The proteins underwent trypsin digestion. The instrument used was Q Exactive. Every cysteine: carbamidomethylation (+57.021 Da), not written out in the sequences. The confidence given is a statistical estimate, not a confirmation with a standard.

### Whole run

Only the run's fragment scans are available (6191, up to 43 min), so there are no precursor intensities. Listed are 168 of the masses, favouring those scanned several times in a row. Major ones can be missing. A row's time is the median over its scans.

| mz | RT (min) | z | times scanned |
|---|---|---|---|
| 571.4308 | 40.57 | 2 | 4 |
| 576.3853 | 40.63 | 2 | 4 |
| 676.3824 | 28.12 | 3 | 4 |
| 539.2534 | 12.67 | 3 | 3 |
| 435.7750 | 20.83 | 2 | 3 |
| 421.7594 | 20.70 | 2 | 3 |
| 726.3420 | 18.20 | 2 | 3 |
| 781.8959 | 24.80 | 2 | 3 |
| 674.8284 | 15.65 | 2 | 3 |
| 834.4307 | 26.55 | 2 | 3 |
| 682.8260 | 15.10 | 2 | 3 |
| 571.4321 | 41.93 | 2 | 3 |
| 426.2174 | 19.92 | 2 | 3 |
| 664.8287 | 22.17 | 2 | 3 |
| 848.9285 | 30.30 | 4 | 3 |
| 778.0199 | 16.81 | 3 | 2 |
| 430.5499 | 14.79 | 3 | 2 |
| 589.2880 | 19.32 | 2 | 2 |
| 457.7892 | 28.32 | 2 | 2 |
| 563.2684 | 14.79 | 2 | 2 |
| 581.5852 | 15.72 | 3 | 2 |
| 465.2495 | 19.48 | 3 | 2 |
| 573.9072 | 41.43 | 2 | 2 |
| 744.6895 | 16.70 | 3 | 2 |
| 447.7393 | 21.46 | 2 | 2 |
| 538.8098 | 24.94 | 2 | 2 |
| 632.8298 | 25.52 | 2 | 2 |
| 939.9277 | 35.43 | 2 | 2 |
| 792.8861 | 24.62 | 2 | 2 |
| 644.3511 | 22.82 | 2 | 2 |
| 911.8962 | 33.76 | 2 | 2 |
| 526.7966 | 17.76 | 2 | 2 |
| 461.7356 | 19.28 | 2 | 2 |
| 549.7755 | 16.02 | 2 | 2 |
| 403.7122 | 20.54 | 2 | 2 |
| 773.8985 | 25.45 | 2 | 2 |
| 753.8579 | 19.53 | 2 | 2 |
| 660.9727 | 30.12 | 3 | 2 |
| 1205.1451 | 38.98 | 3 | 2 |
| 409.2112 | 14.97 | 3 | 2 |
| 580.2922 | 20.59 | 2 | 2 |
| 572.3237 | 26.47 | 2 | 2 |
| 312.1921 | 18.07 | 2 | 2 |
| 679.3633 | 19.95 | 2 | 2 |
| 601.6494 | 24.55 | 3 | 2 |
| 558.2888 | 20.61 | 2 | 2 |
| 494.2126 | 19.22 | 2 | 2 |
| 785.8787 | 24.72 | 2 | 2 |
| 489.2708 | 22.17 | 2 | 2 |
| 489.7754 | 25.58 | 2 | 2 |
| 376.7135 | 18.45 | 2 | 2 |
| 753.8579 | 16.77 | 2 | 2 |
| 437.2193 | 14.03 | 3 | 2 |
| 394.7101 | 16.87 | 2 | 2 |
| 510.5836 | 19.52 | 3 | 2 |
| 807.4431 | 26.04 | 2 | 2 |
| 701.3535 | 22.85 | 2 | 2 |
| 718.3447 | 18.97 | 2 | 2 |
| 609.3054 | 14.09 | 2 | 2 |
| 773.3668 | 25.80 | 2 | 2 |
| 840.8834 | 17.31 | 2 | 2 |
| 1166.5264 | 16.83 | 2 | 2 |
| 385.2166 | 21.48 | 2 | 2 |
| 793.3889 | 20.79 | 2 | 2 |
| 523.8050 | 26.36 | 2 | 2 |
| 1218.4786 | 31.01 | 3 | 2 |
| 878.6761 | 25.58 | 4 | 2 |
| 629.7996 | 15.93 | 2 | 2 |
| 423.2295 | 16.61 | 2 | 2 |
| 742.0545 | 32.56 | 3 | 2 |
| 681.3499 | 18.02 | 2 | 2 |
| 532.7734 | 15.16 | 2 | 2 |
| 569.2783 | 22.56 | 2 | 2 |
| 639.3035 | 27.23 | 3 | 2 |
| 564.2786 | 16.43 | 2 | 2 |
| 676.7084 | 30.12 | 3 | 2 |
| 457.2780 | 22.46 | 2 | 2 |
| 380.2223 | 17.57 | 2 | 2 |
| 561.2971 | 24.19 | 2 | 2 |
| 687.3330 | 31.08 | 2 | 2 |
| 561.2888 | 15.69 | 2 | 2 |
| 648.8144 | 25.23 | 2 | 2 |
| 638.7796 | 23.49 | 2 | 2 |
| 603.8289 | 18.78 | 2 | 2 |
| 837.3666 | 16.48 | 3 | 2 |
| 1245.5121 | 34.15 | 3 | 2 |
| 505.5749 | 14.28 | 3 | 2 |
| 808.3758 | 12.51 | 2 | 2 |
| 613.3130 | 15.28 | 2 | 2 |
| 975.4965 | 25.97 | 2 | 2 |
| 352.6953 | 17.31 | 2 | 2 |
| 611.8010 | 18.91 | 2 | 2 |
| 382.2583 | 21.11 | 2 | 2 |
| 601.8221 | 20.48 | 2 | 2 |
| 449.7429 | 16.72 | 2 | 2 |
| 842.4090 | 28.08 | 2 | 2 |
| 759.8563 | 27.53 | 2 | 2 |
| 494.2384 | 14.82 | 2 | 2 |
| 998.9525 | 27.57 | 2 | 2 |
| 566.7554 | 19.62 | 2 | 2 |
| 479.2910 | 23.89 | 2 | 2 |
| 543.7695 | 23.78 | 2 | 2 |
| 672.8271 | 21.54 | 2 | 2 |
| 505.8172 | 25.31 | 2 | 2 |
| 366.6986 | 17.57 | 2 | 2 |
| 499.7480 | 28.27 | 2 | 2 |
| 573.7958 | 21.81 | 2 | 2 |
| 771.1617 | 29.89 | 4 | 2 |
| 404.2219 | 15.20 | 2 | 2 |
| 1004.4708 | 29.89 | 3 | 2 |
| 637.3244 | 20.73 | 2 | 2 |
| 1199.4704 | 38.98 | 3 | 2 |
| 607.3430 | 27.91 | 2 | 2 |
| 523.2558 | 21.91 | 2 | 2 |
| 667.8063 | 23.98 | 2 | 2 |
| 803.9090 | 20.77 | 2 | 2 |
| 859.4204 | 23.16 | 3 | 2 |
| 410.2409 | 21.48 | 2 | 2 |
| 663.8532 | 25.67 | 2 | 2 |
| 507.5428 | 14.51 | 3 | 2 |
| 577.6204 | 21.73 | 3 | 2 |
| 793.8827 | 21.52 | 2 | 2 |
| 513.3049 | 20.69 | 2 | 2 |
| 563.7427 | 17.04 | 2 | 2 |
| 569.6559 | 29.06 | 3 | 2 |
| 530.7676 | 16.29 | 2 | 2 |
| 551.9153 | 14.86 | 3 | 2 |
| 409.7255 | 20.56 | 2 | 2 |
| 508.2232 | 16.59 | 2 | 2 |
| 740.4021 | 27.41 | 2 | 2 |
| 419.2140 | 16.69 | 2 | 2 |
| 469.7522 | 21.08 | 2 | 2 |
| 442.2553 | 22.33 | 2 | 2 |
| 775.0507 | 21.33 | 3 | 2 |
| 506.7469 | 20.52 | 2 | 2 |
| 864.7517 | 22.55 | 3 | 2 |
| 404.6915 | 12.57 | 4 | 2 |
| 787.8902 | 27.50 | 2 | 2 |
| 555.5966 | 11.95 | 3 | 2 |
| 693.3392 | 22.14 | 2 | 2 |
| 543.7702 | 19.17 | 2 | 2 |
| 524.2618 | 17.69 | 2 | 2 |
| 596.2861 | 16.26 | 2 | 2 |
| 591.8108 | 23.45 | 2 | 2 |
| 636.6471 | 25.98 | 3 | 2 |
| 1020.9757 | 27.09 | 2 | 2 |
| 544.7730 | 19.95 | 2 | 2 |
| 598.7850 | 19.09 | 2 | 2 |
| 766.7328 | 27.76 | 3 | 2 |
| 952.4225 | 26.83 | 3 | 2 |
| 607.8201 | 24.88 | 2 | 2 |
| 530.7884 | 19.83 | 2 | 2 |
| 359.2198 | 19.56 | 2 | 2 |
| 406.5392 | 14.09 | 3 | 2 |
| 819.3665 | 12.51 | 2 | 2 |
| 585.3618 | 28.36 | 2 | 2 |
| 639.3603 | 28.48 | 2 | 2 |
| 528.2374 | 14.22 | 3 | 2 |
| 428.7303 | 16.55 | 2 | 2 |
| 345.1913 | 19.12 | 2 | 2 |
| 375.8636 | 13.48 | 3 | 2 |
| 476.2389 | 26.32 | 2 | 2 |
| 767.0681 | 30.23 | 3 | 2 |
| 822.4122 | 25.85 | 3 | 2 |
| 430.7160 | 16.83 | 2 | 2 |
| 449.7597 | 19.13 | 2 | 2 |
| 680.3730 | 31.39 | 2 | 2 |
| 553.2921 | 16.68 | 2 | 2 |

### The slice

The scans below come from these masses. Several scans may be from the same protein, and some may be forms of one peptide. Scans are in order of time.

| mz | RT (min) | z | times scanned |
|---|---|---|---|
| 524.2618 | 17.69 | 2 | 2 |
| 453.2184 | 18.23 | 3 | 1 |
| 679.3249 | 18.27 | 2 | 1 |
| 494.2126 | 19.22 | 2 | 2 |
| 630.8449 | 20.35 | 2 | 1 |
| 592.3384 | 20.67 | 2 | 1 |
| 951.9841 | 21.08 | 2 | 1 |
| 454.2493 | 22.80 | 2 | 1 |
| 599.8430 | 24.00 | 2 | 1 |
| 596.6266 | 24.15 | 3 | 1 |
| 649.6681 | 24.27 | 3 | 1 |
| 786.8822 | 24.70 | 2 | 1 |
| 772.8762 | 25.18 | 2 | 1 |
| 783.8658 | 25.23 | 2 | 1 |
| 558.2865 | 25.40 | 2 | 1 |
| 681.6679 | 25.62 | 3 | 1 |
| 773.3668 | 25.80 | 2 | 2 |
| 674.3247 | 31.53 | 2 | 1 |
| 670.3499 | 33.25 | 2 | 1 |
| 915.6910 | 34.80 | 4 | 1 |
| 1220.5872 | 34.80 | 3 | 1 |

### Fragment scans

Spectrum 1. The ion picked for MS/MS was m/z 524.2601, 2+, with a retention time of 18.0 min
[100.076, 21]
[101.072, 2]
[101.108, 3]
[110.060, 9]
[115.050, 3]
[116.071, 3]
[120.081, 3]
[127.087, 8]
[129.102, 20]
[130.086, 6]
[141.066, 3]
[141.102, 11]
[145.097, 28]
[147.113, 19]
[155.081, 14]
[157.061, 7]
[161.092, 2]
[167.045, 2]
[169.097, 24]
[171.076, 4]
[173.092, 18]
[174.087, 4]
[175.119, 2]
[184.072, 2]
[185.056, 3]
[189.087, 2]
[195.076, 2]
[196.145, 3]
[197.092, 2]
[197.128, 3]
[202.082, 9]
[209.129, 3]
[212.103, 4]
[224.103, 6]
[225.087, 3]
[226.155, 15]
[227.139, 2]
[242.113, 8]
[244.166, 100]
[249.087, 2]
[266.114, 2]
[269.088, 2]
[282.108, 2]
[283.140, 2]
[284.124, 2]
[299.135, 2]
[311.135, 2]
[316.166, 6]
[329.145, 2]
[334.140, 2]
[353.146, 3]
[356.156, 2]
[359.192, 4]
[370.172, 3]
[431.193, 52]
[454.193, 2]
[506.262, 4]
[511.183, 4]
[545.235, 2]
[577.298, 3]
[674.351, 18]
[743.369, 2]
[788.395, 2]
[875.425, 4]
Ion assignments:
y1 +K 147.113
y2 +P 244.166
y3 +D 359.192
y4 +F 506.262
y5 +A 577.298
y6 +P 674.351
y7 +N 788.395
y8 +S 875.425
b2 +AT 173.092
y1-H2O 129.102
y1-NH3 130.086
y2-H2O 226.155
y2-NH3 227.139
b2-H2O 155.081
b3-H2O 242.113
b4-H2O 356.156
b5-NH3 454.193
a2 145.097
internal PA-CO 141.102
internal TS-CO 161.092
internal PA 169.097
internal TS-H2O 171.076
internal SN-CO 174.087
internal SN-H2O 184.072
internal TS 189.087
internal SN 202.082
internal NP 212.103
internal NPA 283.140
internal SNP 299.135
internal PAF 316.166
internal AFD 334.140
internal SNPA 370.172
internal PAFD 431.193
imm. K 101.108
imm. F 120.081
What it could be:
* ATSNPAFDPK, 99%

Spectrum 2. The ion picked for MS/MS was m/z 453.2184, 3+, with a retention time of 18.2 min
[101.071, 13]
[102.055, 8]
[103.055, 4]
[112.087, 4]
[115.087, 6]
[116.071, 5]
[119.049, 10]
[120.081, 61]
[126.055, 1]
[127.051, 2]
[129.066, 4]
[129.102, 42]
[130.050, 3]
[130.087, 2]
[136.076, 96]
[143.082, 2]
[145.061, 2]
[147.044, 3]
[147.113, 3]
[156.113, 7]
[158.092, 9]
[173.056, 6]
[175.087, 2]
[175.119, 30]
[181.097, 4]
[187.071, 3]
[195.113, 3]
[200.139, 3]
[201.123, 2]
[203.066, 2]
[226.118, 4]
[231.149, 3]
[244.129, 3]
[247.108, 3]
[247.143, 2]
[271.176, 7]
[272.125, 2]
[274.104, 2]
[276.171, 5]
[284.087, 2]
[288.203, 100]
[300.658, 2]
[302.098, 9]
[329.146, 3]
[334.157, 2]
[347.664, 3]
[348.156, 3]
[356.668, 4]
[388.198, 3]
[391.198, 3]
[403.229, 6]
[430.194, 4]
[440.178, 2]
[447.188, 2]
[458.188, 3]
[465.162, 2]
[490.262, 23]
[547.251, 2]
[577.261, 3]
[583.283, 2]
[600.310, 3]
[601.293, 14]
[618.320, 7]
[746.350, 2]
Ion assignments:
y1 +R 175.119
y2 +L 288.203
y3 +D 403.229
y4 +S 490.262
y5 +Q 618.320
b2 +FK 276.171
b3 +D 391.198
b5 +GE 577.261
y1-NH3 158.092
y2-NH3 271.176
y5-H2O 600.310
y5-NH3 601.293
y5-H2O++ 300.658
internal DG-CO 145.061
internal DG 173.056
internal GE 187.071
internal SD 203.066
internal KD 244.129
internal DGE-H2O 284.087
internal DGE 302.098
internal KDGE 430.194
internal DGEY 465.162
imm. Q 101.071
imm. E 102.055
imm. R-NH3 112.087
imm. F 120.081
imm. Y 136.076
What it could be:
* FKDGEYQSDLR, 99%

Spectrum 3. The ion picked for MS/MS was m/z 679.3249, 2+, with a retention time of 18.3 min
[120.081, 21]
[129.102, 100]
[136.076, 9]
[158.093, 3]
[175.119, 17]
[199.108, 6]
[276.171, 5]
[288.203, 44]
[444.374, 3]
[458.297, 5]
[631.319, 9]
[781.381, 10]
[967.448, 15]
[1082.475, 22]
Same neutral mass as scan 2, at another charge and at about the same time. Recurring here: that scan's b2, y1 and y2.
Ion assignments:
y1 +R 175.119
y2 +L 288.203
y6 781.381
y8 +GE 967.448
y9 +D 1082.475
b2 +FK 276.171
y1-NH3 158.093
imm. F 120.081
imm. Y 136.076
What it could be:
* FKDGEYQSDLR, 98%

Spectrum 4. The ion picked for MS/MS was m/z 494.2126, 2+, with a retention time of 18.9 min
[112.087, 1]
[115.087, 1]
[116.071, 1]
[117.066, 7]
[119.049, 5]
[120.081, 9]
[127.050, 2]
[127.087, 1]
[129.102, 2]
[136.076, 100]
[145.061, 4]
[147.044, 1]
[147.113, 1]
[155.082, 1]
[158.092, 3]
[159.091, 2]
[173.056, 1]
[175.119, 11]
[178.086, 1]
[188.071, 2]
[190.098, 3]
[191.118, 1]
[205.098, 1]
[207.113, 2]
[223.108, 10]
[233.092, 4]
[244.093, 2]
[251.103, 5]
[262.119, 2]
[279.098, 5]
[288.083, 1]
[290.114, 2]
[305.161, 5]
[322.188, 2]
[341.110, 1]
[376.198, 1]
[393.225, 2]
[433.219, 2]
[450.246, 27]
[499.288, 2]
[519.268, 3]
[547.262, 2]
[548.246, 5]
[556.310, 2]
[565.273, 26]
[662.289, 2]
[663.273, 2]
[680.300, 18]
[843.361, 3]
Ion assignments:
y1 +R 175.119
y2 +F 322.188
y3 +A 393.225
y4 +G 450.246
y5 +N(+0.98) 565.273
y6 +D 680.300
y7 +Y 843.361
b2 +GS 145.061
y1-NH3 158.092
y2-NH3 305.161
y3-NH3 376.198
y4-NH3 433.219
y5-NH3 548.246
y6-H2O 662.289
y6-NH3 663.273
b2-H2O 127.050
b3-H2O 290.114
a2 117.066
internal N(+0.98)G 173.056
internal SY-CO 223.108
internal SY-H2O 233.092
internal N(+0.98)GA 244.093
internal SY 251.103
internal YD 279.098
internal DN(+0.98)G 288.083
imm. R-NH3 112.087
imm. F 120.081
imm. Y 136.076
What it could be:
* GSYDN(+0.98)GAFR, 99%

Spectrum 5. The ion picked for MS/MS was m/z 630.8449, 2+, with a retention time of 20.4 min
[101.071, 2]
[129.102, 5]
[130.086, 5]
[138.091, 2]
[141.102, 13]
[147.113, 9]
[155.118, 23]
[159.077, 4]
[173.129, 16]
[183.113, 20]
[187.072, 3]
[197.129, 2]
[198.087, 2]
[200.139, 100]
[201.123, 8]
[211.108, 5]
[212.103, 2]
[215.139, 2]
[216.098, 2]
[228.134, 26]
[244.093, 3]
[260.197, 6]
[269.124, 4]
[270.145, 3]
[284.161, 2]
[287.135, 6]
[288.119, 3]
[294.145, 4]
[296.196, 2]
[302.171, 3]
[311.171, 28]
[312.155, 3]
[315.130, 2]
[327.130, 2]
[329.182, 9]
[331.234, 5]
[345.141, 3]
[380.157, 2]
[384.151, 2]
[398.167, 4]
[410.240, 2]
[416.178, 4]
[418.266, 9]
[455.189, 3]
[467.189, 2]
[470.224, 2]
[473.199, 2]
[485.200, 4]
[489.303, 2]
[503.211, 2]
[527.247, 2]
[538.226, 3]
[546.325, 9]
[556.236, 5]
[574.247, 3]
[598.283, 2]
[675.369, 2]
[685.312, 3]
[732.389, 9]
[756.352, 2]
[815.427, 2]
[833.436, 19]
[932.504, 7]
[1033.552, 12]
Ion assignments:
y1 +K 147.113
y2 +I 260.197
y3 +A 331.234
y4 +S 418.266
y5 +A 489.303
y6 +G 546.325
y7 +E 675.369
y8 +G 732.389
y9 +T 833.436
y10 +V 932.504
y11 +T 1033.552
b2 +NI 228.134
b3 +T 329.182
y1-H2O 129.102
y1-NH3 130.086
y9-H2O 815.427
b2-NH3 211.108
b3-H2O 311.171
b3-NH3 312.155
b4-H2O 410.240
a2 200.139
internal TG 159.077
internal TV-CO 173.129
internal TV-H2O 183.113
internal GE 187.072
internal IT-H2O 197.129
internal GAS-H2O 198.087
internal TV 201.123
internal IT 215.139
internal GAS 216.098
internal GEG 244.093
internal TVT-H2O 284.161
internal GASA 287.135
internal TGE 288.119
internal TVT 302.171
internal GEGA 315.130
internal TGEG 345.141
What it could be:
* NITVTGEGASAIK, 99%

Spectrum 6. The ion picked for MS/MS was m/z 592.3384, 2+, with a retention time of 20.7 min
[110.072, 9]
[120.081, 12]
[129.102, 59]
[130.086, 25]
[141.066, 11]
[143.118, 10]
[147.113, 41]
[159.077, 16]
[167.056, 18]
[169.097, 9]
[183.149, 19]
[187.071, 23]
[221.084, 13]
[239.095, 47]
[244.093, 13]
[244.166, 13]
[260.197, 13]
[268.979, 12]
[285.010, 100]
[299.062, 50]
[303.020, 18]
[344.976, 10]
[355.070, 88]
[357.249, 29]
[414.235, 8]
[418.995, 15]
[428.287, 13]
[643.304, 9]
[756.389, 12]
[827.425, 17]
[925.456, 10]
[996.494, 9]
Ion assignments:
y1 +K 147.113
y2 +L 260.197
y3 +P 357.249
y4 +A 428.287
b6 643.304
b7 +I 756.389
b8 +A 827.425
y1-H2O 129.102
y1-NH3 130.086
b2-NH3 169.097
What it could be:
* KGNDDLIAPLK, 99%

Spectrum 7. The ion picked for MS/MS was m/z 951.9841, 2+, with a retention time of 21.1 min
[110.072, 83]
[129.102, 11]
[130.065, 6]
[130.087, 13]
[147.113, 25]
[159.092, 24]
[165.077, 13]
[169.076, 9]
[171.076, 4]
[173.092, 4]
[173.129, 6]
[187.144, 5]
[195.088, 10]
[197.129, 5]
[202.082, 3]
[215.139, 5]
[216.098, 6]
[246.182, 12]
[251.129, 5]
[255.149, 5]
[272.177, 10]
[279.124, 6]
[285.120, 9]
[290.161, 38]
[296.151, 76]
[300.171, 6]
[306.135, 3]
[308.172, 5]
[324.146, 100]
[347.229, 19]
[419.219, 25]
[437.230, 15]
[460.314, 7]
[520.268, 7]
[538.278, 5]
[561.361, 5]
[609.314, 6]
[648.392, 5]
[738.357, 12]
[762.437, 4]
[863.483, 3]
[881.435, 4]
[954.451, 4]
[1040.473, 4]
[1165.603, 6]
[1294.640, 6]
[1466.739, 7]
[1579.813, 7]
Ion assignments:
y1 +K 147.113
y2 +V 246.182
y3 +T 347.229
y4 +I 460.314
y5 +T 561.361
y6 +S 648.392
y7 +N 762.437
y8 +T 863.483
y11 +SQS 1165.603
y12 +E 1294.640
y14 +TA 1466.739
y15 +L 1579.813
b2 +HW 324.146
b3 +L 437.230
b4 +T 538.278
b5 +A 609.314
b6 +E 738.357
b9 +SQS 1040.473
y1-H2O 129.102
y1-NH3 130.087
b2-H2O 306.135
b3-H2O 419.219
b4-H2O 520.268
a2 296.151
internal TA 173.092
internal LT-CO 187.144
internal LT-H2O 197.129
internal NS 202.082
internal LT 215.139
internal SQ 216.098
internal WL-CO 272.177
internal WL 300.171
imm. H 110.072
imm. W 159.092
What it could be:
* HWLTAESQSTNSTITVK, 99%

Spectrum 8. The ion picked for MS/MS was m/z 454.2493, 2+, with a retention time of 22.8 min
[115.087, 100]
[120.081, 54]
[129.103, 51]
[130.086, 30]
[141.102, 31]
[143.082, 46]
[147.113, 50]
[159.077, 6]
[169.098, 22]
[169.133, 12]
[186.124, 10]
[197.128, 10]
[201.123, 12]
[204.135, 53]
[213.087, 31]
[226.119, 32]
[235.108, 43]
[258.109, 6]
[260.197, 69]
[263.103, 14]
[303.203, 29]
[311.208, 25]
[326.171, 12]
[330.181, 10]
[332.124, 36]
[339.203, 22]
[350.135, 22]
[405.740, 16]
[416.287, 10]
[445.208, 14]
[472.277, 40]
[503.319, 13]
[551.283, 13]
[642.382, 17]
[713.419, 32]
Ion assignments:
y1 +K 147.113
y2 +G 204.135
y3 +V 303.203
y4 +L 416.287
y5 +S 503.319
b2 +AA 143.082
b3 +D 258.109
y1-H2O 129.103
y1-NH3 130.086
y2-H2O 186.124
a2 115.087
internal DFS-H2O 332.124
internal DFS 350.135
imm. F 120.081
What it could be:
* AADFSLVGK, 99%

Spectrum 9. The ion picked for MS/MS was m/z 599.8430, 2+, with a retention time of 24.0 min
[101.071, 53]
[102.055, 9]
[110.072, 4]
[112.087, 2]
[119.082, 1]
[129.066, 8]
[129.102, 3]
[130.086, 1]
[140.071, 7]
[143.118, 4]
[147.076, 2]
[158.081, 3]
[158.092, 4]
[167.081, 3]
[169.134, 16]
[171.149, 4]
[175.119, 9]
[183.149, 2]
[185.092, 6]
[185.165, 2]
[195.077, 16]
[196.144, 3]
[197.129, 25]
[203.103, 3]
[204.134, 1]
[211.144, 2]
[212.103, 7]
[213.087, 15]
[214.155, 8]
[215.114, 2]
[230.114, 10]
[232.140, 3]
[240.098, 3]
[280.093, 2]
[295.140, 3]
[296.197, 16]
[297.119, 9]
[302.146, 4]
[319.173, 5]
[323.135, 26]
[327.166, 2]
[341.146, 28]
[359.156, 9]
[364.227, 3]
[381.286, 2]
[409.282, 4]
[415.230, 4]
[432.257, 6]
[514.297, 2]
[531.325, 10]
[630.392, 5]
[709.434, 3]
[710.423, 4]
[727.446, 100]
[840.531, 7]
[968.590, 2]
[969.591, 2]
Ion assignments:
y1 +R 175.119
y2 +G 232.140
y3 +S 319.173
y4 +L 432.257
y5 +V 531.325
y6 +V 630.392
y7 +P 727.446
y7++ 364.227
y8 +I 840.531
y9 +Q 968.590
b3 +ETQ 359.156
y1-NH3 158.092
y2-NH3 215.114
y3-NH3 302.146
y4-NH3 415.230
y5-NH3 514.297
y7-H2O 709.434
y7-NH3 710.423
b2-H2O 213.087
b3-H2O 341.146
a1 102.055
a2 203.103
internal PV-CO 169.134
internal IP-CO 183.149
internal PV 197.129
internal IP 211.144
internal TQ-H2O 212.103
internal TQ 230.114
internal PVV 296.197
internal IPVV 409.282
imm. Q 101.071
imm. R-NH3 112.087
y9 M+1 969.591
What it could be:
* ETQIPVVLSGR, 99%

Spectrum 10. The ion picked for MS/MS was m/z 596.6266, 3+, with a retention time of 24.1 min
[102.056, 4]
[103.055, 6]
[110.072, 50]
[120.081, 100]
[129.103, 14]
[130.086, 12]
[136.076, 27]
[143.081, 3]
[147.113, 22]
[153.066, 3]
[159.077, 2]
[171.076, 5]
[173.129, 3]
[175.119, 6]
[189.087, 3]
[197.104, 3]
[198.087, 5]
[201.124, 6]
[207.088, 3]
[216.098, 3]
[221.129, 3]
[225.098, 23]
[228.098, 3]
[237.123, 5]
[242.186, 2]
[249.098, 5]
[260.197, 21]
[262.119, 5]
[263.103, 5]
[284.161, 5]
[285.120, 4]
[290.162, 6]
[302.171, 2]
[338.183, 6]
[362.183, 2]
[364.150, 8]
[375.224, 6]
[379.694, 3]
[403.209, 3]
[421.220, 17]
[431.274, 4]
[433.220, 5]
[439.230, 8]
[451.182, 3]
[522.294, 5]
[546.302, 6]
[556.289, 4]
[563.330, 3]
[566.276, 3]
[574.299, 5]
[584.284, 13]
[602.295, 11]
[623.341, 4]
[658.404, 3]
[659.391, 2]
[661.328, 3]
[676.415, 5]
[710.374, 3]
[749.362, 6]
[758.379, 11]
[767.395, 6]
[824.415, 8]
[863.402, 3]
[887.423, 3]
Ion assignments:
y1 +K 147.113
y2 +I 260.197
y3 +D 375.224
y4 +F 522.294
y5 +T 623.341
y6 +S 710.374
y7 +G 767.395
y8 +G 824.415
b2 +HS 225.098
b3 +L 338.183
b4 +T 439.230
b5 +Y 602.295
b6 +F 749.362
b7 +N 863.402
y1-H2O 129.103
y1-NH3 130.086
y2-H2O 242.186
b2-H2O 207.088
b4-H2O 421.220
b5-H2O 584.284
a2 197.104
a5 574.299
internal TG 159.077
internal ST-H2O 171.076
internal SL-CO 173.129
internal ST 189.087
internal NT-H2O 198.087
internal SL 201.124
internal NT 216.098
internal FN 262.119
internal FD 263.103
internal SLT-H2O 284.161
internal SLT 302.171
internal TFD 364.150
internal STFD 451.182
imm. H 110.072
imm. F 120.081
imm. Y 136.076
What it could be:
* HSLTYFNTGGSTFDIK, 99%

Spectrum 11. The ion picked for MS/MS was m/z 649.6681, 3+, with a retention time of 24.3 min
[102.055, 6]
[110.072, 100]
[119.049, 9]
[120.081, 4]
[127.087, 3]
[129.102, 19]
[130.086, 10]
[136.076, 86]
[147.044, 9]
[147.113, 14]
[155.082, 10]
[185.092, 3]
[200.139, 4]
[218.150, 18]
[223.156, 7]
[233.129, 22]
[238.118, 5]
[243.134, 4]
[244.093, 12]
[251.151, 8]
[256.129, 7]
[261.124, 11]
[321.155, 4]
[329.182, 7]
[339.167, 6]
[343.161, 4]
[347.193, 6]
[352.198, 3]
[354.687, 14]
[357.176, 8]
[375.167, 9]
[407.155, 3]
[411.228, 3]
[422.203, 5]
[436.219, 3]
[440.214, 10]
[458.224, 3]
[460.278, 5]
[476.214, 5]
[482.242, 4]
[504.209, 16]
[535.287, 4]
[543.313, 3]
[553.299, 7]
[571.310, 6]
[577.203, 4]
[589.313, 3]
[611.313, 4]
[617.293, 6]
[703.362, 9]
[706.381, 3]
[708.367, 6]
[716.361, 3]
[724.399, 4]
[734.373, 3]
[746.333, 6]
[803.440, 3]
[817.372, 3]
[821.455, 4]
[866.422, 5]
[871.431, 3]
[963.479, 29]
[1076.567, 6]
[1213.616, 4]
Ion assignments:
y1 +K 147.113
y2 +A 218.150
y3 +E 347.193
y4 +L 460.278
y5 +E 589.313
y6 +N 703.362
y7 +Y 866.422
y8 +P 963.479
y8++ 482.242
y9 +L 1076.567
y10 +H 1213.616
b2 +YP 261.124
b7 734.373
b8 +H 871.431
b8++ 436.219
y1-H2O 129.102
y1-NH3 130.086
y2-H2O 200.139
y3-H2O 329.182
y5-H2O 571.310
b7-H2O 716.361
a2 233.129
a7 706.381
internal PG-CO 127.087
internal PG 155.082
internal IH-CO 223.156
internal PGT-H2O 238.118
internal EL 243.134
internal NE 244.093
internal IH 251.151
internal PGT 256.129
internal NEL-H2O 339.167
internal TIH 352.198
internal NEL 357.176
internal PYN 375.167
internal YNE 407.155
internal PGTTT 458.224
internal PYNE 504.209
internal PYNEL 617.293
internal PYNELE 746.333
imm. E 102.055
imm. H 110.072
imm. Y 136.076
What it could be:
* YPGTTTIHLPYNELEAK, 99%

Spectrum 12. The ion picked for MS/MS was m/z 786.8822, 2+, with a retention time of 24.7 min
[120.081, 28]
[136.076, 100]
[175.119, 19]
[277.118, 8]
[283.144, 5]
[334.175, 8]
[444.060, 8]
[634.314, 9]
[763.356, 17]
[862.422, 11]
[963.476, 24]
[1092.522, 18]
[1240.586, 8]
Ion assignments:
y1 +R 175.119
y5 634.314
y6 +E 763.356
y7 +V 862.422
y8 +T 963.476
y9 +E 1092.522
b3 +LGY 334.175
internal FE 277.118
imm. F 120.081
imm. Y 136.076
What it could be:
* LGYFETVETETQR, 99%

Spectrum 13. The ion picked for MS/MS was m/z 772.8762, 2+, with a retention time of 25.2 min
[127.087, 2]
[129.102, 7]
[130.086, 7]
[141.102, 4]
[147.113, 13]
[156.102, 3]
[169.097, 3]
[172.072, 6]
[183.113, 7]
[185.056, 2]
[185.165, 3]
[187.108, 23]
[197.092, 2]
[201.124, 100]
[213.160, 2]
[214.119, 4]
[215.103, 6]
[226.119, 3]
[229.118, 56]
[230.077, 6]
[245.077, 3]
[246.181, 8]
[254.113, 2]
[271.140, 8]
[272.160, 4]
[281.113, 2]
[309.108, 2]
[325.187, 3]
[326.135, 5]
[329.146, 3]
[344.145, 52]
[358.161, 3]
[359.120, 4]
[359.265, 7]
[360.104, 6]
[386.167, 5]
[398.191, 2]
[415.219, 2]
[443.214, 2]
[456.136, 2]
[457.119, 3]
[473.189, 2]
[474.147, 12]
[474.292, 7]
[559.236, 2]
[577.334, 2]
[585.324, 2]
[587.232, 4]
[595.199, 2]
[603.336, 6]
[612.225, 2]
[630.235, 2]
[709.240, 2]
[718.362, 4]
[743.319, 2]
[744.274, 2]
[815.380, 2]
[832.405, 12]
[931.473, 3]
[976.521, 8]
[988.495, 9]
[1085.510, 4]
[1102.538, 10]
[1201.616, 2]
Ion assignments:
y1 +K 147.113
y2 +V 246.181
y3 +L 359.265
y4 +D 474.292
y5 +E 603.336
y6 +D 718.362
y7 +N 832.405
y8 +V 931.473
y9 +G 988.495
y10 +N 1102.538
y11 +V 1201.616
b2 +DL 229.118
b3 +D 344.145
b4 +V 443.214
y1-H2O 129.102
y1-NH3 130.086
y5-H2O 585.324
y7-NH3 815.380
y10-NH3 1085.510
b3-H2O 326.135
a2 201.124
a4 415.219
internal NG 172.072
internal LV-CO 185.165
internal DV-CO 187.108
internal LV 213.160
internal VN 214.119
internal DV 215.103
internal ND 230.077
internal DE 245.077
internal VNG 271.140
internal DVN 329.146
internal EDL 358.161
internal NDE 359.120
internal DED 360.104
internal DVNG 386.167
internal DEDL 473.189
internal NDED 474.147
What it could be:
* DLDVNGVNDEDLVK, 99%

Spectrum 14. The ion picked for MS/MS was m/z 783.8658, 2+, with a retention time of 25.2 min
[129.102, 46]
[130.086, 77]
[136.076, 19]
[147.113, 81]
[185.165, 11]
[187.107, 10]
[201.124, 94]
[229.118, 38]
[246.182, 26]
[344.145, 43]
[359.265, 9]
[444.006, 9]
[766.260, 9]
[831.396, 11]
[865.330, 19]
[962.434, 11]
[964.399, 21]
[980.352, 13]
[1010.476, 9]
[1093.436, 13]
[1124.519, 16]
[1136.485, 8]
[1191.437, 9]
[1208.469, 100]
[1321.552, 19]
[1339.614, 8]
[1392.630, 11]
Relative to scan 13, this peptide measures about 21.98 Da heavier. Shared peaks include that scan's b2, b3, y1, y2 and y3. Shifted by that mass: scan 13's y9 to 1010.476, y10 to 1124.519.
Ion assignments:
y1 +K 147.113
y2 +V 246.182
y3 +L 359.265
y9 1010.476
y10 +N 1124.519
b2 +DL 229.118
b3 +D 344.145
b9 964.399
b10 +E 1093.436
b11 +D 1208.469
b12 +L 1321.552
y1-H2O 129.102
y1-NH3 130.086
b11-NH3 1191.437
a2 201.124
What it could be:
* DLDVNGVNDEDLVK with a sodium ion in place of a proton (+21.982 Da); the site is not settled, 90%

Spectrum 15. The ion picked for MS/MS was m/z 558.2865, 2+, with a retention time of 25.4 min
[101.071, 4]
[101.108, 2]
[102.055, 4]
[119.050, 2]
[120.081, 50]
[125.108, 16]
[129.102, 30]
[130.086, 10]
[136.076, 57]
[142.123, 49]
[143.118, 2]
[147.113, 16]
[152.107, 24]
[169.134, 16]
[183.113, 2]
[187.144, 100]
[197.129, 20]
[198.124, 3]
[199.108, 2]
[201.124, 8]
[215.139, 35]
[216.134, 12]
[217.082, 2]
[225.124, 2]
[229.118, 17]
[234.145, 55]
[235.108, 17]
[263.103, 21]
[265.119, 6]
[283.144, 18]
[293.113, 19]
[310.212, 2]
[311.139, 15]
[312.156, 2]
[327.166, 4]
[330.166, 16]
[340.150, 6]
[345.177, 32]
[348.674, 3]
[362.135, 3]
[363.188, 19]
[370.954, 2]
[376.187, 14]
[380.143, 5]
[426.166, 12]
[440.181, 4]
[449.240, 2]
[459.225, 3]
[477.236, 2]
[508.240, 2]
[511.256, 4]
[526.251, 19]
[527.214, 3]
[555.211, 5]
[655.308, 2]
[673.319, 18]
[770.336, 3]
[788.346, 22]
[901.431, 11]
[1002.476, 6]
Ion assignments:
y1 +K 147.113
y2 +S 234.145
y3 +E 363.188
y4 +Y 526.251
y5 +F 673.319
y6 +D 788.346
y7 +I 901.431
y8 +T 1002.476
b2 +LT 215.139
y1-H2O 129.102
y1-NH3 130.086
y2-H2O 216.134
y3-H2O 345.177
y4-H2O 508.240
y5-H2O 655.308
y6-H2O 770.336
b2-H2O 197.129
b3-H2O 310.212
a2 187.144
internal ID-CO 201.124
internal ES 217.082
internal ID 229.118
internal DF-CO 235.108
internal DF 263.103
internal YE-CO 265.119
internal FY-CO 283.144
internal YE 293.113
internal FY 311.139
internal TID-H2O 312.156
internal TID 330.166
internal YES-H2O 362.135
internal IDF 376.187
internal YES 380.143
internal DFY 426.166
internal FYE 440.181
internal TIDF 477.236
internal FYES 527.214
internal DFYE 555.211
imm. K 101.108
imm. E 102.055
imm. F 120.081
imm. Y 136.076
What it could be:
* LTIDFYESK, 99%

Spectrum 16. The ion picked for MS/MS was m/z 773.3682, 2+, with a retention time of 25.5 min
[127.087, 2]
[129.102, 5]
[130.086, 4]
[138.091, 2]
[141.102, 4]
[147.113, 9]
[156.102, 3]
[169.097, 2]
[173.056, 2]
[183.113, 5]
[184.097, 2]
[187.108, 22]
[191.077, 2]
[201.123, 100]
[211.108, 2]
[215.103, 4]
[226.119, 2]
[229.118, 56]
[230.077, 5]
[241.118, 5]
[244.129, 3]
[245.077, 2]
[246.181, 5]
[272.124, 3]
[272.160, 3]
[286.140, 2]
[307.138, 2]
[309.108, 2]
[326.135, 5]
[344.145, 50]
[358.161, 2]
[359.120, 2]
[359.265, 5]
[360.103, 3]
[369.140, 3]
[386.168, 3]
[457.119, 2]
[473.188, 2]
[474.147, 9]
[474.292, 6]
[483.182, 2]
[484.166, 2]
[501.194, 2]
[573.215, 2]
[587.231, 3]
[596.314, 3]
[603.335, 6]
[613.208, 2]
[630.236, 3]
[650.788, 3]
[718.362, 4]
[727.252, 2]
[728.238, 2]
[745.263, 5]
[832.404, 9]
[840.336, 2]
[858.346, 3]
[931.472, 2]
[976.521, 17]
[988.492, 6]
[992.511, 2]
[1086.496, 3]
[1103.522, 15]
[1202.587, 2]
Compared with scan 13, this peptide measures about 0.98 Da heavier. The peaks in common include scan 13's y2, y3, y4, y5, y6, y7, y8 and y9. Moved by the same mass: that scan's y10 to 1103.522, y11 to 1202.587.
Ion assignments:
y1 +K 147.113
y2 +V 246.181
y3 +L 359.265
y4 +D 474.292
y5 +E 603.335
y6 +D 718.362
y7 +N 832.404
y8 +V 931.472
y9 +G 988.492
y10 +N(+0.98) 1103.522
y11 +V 1202.587
b2 +DL 229.118
b3 +D 344.145
y1-H2O 129.102
y1-NH3 130.086
y10-NH3 1086.496
b2-H2O 211.108
b3-H2O 326.135
a2 201.123
internal N(+0.98)G 173.056
internal DV-CO 187.108
internal DV 215.103
internal ND 230.077
internal DE 245.077
internal VN(+0.98)G 272.124
internal EDL 358.161
internal NDE 359.120
internal DED 360.103
internal N(+0.98)GVN 386.168
internal DEDL 473.188
internal NDED 474.147
What it could be:
* DLDVN(+0.98)GVNDEDLVK, 99%

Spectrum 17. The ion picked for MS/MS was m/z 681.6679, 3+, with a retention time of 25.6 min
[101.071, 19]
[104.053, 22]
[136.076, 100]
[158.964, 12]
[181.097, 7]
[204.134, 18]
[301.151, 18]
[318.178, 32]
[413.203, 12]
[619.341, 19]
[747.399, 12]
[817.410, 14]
Ion assignments:
y2 +GK 204.134
y3 +N 318.178
y6 +STI 619.341
y7 +Q 747.399
b7 817.410
y3-NH3 301.151
internal PVTD 413.203
imm. Q 101.071
imm. M 104.053
imm. Y 136.076
What it could be:
* YPVTDLQYNAMQSTINGK, 90%

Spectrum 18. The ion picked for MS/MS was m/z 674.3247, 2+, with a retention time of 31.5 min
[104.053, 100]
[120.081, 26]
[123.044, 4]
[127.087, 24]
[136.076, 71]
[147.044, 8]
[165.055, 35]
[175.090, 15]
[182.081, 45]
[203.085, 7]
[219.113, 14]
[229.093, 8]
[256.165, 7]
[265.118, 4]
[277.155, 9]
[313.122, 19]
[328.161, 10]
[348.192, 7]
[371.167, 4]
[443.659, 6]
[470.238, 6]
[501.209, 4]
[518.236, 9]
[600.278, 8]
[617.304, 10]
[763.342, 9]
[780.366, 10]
Ion assignments:
y1 +Y 182.081
y2 +M 313.122
b2 +FA 219.113
b5 +ANN 518.236
b6 +V 617.304
b7 +Y 780.366
b5-NH3 501.209
b6-NH3 600.278
b7-NH3 763.342
internal AM-CO 175.090
internal AM 203.085
internal NN 229.093
internal LAA 256.165
internal YL 277.155
internal NNV 328.161
internal YLA 348.192
internal AANN 371.167
imm. M 104.053
imm. F 120.081
imm. Y 136.076
What it could be:
* FAANNVYLAAMY, 99%

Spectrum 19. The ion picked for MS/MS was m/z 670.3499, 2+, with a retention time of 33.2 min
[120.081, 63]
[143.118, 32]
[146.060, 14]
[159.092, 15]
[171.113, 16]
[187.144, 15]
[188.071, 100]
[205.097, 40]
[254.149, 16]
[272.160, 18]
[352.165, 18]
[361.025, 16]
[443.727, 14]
Ion assignments:
y1 +W 205.097
y2 +F 352.165
b2 +GI 171.113
b3 +T 272.160
b3-H2O 254.149
a2 143.118
imm. F 120.081
imm. W 159.092
What it could be:
* GITITSAATTAFW, 90%

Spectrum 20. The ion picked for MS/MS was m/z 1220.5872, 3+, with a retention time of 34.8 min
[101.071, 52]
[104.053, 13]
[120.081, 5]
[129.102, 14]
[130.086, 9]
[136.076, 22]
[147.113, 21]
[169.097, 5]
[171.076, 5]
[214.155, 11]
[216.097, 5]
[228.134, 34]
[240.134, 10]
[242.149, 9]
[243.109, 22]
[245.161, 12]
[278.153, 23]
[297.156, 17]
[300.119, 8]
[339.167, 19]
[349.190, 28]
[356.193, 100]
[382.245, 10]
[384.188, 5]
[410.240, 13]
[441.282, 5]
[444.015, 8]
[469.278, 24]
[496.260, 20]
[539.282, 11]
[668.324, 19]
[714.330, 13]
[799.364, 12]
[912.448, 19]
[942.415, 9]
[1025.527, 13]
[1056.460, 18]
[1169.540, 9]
Ion assignments:
y1 +K 147.113
y2 +M 278.153
y3 +A 349.190
y4 +F 496.260
y6 +SM 714.330
y8 +NN 942.415
y9 +N 1056.460
y10 +L 1169.540
b2 +LN 228.134
b3 +Q 356.193
b4 +L 469.278
y1-H2O 129.102
y1-NH3 130.086
b3-NH3 339.167
a4 441.282
internal PA 169.097
internal QL-CO 214.155
internal NT 216.097
internal PAA 240.134
internal QL 242.149
internal NQ 243.109
internal PAAG 297.156
internal QLPA 410.240
internal PAAGIE 539.282
imm. Q 101.071
imm. M 104.053
imm. F 120.081
imm. Y 136.076
What it could be:
* LNQLPAAGIEEMLLSTESYSGANTLNNNSMFAMK, 90%

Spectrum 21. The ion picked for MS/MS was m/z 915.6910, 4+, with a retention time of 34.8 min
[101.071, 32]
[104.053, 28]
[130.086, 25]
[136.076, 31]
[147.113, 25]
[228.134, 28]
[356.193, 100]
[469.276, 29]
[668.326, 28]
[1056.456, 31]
Same neutral mass as scan 20, at another charge and at about the same time. Shared peaks include scan 20's b2, b3, b4, y1 and y9.
Ion assignments:
y1 +K 147.113
y9 1056.456
b2 +LN 228.134
b3 +Q 356.193
b4 +L 469.276
y1-NH3 130.086
imm. Q 101.071
imm. M 104.053
imm. Y 136.076
What it could be:
* LNQLPAAGIEEMLLSTESYSGANTLNNNSMFAMK, 60%
* anything else, 40%

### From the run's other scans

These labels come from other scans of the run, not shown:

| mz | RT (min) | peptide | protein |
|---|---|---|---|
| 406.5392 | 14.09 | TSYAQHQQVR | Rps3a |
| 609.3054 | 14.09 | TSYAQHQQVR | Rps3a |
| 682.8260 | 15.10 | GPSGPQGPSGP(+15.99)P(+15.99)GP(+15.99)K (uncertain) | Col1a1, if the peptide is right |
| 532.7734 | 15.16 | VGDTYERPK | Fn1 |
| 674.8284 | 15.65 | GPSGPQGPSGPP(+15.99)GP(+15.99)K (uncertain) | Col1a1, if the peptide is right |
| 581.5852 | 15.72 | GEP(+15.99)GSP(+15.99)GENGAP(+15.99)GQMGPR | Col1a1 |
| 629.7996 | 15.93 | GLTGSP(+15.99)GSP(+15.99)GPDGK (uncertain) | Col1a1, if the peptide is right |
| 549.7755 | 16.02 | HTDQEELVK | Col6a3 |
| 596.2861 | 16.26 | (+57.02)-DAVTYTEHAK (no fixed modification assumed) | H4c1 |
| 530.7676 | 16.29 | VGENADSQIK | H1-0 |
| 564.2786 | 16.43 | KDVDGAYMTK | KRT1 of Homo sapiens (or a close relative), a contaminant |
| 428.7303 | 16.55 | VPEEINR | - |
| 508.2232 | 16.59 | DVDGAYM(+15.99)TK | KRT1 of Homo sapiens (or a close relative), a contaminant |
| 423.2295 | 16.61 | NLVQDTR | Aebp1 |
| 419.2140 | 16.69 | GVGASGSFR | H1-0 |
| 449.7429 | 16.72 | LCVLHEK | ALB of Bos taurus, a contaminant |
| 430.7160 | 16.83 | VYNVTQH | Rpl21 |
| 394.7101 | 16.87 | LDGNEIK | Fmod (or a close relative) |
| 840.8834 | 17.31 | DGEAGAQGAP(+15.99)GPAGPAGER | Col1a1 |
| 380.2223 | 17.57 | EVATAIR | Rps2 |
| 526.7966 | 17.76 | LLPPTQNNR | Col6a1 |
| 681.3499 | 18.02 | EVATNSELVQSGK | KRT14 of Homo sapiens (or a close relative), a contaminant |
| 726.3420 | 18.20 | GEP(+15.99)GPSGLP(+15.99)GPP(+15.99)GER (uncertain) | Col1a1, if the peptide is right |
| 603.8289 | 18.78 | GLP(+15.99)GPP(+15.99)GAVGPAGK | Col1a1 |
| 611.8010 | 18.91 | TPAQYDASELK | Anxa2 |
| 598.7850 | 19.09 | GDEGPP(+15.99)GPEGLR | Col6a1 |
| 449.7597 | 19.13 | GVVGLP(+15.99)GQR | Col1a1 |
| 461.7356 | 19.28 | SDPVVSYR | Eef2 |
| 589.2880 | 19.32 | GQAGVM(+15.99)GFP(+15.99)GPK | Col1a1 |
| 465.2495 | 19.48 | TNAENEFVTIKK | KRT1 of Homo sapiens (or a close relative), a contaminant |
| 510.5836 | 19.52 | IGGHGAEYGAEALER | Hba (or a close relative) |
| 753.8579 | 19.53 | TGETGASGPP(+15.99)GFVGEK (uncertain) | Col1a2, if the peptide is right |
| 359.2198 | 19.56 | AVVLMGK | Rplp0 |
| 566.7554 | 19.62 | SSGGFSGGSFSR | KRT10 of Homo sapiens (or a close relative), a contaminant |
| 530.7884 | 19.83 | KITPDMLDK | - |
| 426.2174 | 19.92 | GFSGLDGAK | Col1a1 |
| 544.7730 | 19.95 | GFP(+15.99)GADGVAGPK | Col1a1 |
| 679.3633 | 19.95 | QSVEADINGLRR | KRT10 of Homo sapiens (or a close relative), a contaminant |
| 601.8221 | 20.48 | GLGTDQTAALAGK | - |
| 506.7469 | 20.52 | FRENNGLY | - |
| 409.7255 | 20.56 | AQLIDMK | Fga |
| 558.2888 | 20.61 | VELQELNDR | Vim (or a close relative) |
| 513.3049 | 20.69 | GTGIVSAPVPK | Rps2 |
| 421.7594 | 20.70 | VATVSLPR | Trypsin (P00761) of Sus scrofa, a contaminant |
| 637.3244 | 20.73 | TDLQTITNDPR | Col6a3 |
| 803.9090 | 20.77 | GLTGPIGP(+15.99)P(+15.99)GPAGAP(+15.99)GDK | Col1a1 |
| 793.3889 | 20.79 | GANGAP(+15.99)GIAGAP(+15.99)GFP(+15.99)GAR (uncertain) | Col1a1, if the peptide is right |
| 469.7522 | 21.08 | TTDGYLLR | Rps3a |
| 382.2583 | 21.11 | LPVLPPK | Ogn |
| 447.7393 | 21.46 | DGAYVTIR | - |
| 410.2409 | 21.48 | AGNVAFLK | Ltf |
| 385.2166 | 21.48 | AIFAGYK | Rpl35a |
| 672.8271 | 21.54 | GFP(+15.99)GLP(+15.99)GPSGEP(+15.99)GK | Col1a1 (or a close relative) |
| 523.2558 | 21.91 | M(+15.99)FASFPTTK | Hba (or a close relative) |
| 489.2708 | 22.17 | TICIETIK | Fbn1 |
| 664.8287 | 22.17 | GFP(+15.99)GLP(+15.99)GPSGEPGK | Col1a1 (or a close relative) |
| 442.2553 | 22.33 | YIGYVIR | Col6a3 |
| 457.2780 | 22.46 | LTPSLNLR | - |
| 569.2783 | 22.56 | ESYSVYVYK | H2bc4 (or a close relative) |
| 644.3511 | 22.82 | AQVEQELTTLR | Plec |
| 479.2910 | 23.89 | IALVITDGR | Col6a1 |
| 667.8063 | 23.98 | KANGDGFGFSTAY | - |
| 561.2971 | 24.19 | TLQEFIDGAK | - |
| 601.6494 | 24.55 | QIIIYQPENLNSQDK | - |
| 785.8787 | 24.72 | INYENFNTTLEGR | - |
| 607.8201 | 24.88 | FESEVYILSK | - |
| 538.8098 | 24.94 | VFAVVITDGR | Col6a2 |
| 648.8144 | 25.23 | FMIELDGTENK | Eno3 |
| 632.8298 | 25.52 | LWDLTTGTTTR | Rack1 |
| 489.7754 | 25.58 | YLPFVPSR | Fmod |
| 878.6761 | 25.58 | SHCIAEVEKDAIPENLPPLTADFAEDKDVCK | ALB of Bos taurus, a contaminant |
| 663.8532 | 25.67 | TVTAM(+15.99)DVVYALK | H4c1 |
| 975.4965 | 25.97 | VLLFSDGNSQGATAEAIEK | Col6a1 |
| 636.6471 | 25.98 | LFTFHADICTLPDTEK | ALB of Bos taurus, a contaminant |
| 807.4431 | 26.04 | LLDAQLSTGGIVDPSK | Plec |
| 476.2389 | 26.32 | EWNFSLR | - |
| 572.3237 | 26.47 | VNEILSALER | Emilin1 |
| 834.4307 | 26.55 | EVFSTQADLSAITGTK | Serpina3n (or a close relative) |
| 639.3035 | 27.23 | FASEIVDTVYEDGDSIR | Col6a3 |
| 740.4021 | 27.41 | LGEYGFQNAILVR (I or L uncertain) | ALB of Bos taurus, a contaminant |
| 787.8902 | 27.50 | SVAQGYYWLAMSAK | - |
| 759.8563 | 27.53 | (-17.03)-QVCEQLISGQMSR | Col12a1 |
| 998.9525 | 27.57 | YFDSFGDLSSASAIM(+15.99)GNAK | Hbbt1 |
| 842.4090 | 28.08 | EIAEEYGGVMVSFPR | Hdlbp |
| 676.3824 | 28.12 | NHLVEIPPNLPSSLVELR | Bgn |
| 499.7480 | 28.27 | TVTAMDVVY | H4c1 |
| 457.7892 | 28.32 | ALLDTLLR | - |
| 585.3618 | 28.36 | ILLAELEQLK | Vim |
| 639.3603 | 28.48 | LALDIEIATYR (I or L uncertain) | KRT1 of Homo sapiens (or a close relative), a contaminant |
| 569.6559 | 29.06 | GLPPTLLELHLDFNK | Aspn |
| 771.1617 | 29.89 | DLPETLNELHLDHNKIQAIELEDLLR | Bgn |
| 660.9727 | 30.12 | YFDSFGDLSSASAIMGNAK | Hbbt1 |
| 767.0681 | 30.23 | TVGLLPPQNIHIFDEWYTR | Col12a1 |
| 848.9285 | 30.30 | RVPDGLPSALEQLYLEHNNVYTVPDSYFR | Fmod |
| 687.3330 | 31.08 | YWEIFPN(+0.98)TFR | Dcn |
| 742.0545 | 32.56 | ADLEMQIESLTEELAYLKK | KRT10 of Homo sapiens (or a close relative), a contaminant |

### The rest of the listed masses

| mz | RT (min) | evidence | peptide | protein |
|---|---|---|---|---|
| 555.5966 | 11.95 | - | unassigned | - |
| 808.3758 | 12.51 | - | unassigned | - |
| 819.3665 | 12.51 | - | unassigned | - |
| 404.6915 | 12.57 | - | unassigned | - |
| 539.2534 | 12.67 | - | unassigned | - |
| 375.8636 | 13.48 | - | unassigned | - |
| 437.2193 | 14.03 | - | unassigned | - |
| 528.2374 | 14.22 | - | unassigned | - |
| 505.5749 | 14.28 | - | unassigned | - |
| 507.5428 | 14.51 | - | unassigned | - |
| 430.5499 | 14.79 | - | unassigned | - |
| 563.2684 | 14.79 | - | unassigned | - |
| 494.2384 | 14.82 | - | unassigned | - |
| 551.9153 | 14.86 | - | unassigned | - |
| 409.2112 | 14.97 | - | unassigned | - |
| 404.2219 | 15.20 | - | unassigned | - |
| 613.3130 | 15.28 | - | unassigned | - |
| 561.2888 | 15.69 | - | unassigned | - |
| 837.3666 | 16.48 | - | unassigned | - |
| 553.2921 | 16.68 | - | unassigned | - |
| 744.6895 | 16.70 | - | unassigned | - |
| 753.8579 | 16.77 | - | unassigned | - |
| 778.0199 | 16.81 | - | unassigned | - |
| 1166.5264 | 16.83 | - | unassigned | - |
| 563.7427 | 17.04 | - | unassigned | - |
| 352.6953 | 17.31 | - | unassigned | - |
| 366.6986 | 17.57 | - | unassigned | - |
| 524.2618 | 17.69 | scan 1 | ATSNPAFDPK | - |
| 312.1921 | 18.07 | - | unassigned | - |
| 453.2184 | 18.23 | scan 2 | FKDGEYQSDLR | - |
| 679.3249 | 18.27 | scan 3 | FKDGEYQSDLR | - |
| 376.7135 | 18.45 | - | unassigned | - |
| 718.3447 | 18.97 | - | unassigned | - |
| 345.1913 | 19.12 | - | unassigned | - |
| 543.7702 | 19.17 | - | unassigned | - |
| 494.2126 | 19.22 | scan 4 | GSYDN(+0.98)GAFR | - |
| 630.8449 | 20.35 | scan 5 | NITVTGEGASAIK | - |
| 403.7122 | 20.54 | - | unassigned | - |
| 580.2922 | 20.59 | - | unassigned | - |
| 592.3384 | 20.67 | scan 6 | KGNDDLIAPLK | - |
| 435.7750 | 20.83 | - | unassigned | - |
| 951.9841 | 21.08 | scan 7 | HWLTAESQSTNSTITVK | - |
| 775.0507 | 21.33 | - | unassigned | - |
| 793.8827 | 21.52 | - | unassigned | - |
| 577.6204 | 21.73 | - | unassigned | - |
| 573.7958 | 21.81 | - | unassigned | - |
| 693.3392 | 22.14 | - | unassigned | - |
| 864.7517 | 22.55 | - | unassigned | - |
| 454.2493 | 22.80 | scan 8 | AADFSLVGK | - |
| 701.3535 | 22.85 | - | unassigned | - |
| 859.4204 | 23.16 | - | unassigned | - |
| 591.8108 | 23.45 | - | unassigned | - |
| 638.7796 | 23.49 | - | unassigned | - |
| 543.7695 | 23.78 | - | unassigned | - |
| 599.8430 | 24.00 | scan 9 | ETQIPVVLSGR | - |
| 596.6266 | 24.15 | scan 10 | HSLTYFNTGGSTFDIK | - |
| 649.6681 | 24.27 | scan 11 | YPGTTTIHLPYNELEAK | - |
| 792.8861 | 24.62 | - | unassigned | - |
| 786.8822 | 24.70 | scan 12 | LGYFETVETETQR | - |
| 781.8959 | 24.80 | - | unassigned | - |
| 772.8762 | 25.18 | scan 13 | DLDVNGVNDEDLVK | - |
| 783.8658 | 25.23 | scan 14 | DLDVNGVNDEDLVK + a sodium ion in place of a proton (+21.982 Da) (site open) | - |
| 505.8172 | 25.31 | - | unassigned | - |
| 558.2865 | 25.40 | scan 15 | LTIDFYESK | - |
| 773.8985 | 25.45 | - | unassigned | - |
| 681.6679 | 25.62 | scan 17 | YPVTDLQYNAMQSTINGK | - |
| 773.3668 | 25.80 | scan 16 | DLDVN(+0.98)GVNDEDLVK | - |
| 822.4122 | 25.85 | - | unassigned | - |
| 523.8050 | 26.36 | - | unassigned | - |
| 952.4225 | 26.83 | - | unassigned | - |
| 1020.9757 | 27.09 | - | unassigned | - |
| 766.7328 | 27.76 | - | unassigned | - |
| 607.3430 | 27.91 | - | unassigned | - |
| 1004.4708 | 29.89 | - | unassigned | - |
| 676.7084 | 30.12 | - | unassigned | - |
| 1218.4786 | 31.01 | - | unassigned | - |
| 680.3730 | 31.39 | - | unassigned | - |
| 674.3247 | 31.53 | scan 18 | FAANNVYLAAMY | - |
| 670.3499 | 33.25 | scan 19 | GITITSAATTAFW | - |
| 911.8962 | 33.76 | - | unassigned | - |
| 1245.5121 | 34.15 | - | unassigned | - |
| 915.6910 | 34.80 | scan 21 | LNQLPAAGIEEMLLSTESYSGANTLNNNSMFAMK (uncertain) | - |
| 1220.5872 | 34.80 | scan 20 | LNQLPAAGIEEMLLSTESYSGANTLNNNSMFAMK | - |
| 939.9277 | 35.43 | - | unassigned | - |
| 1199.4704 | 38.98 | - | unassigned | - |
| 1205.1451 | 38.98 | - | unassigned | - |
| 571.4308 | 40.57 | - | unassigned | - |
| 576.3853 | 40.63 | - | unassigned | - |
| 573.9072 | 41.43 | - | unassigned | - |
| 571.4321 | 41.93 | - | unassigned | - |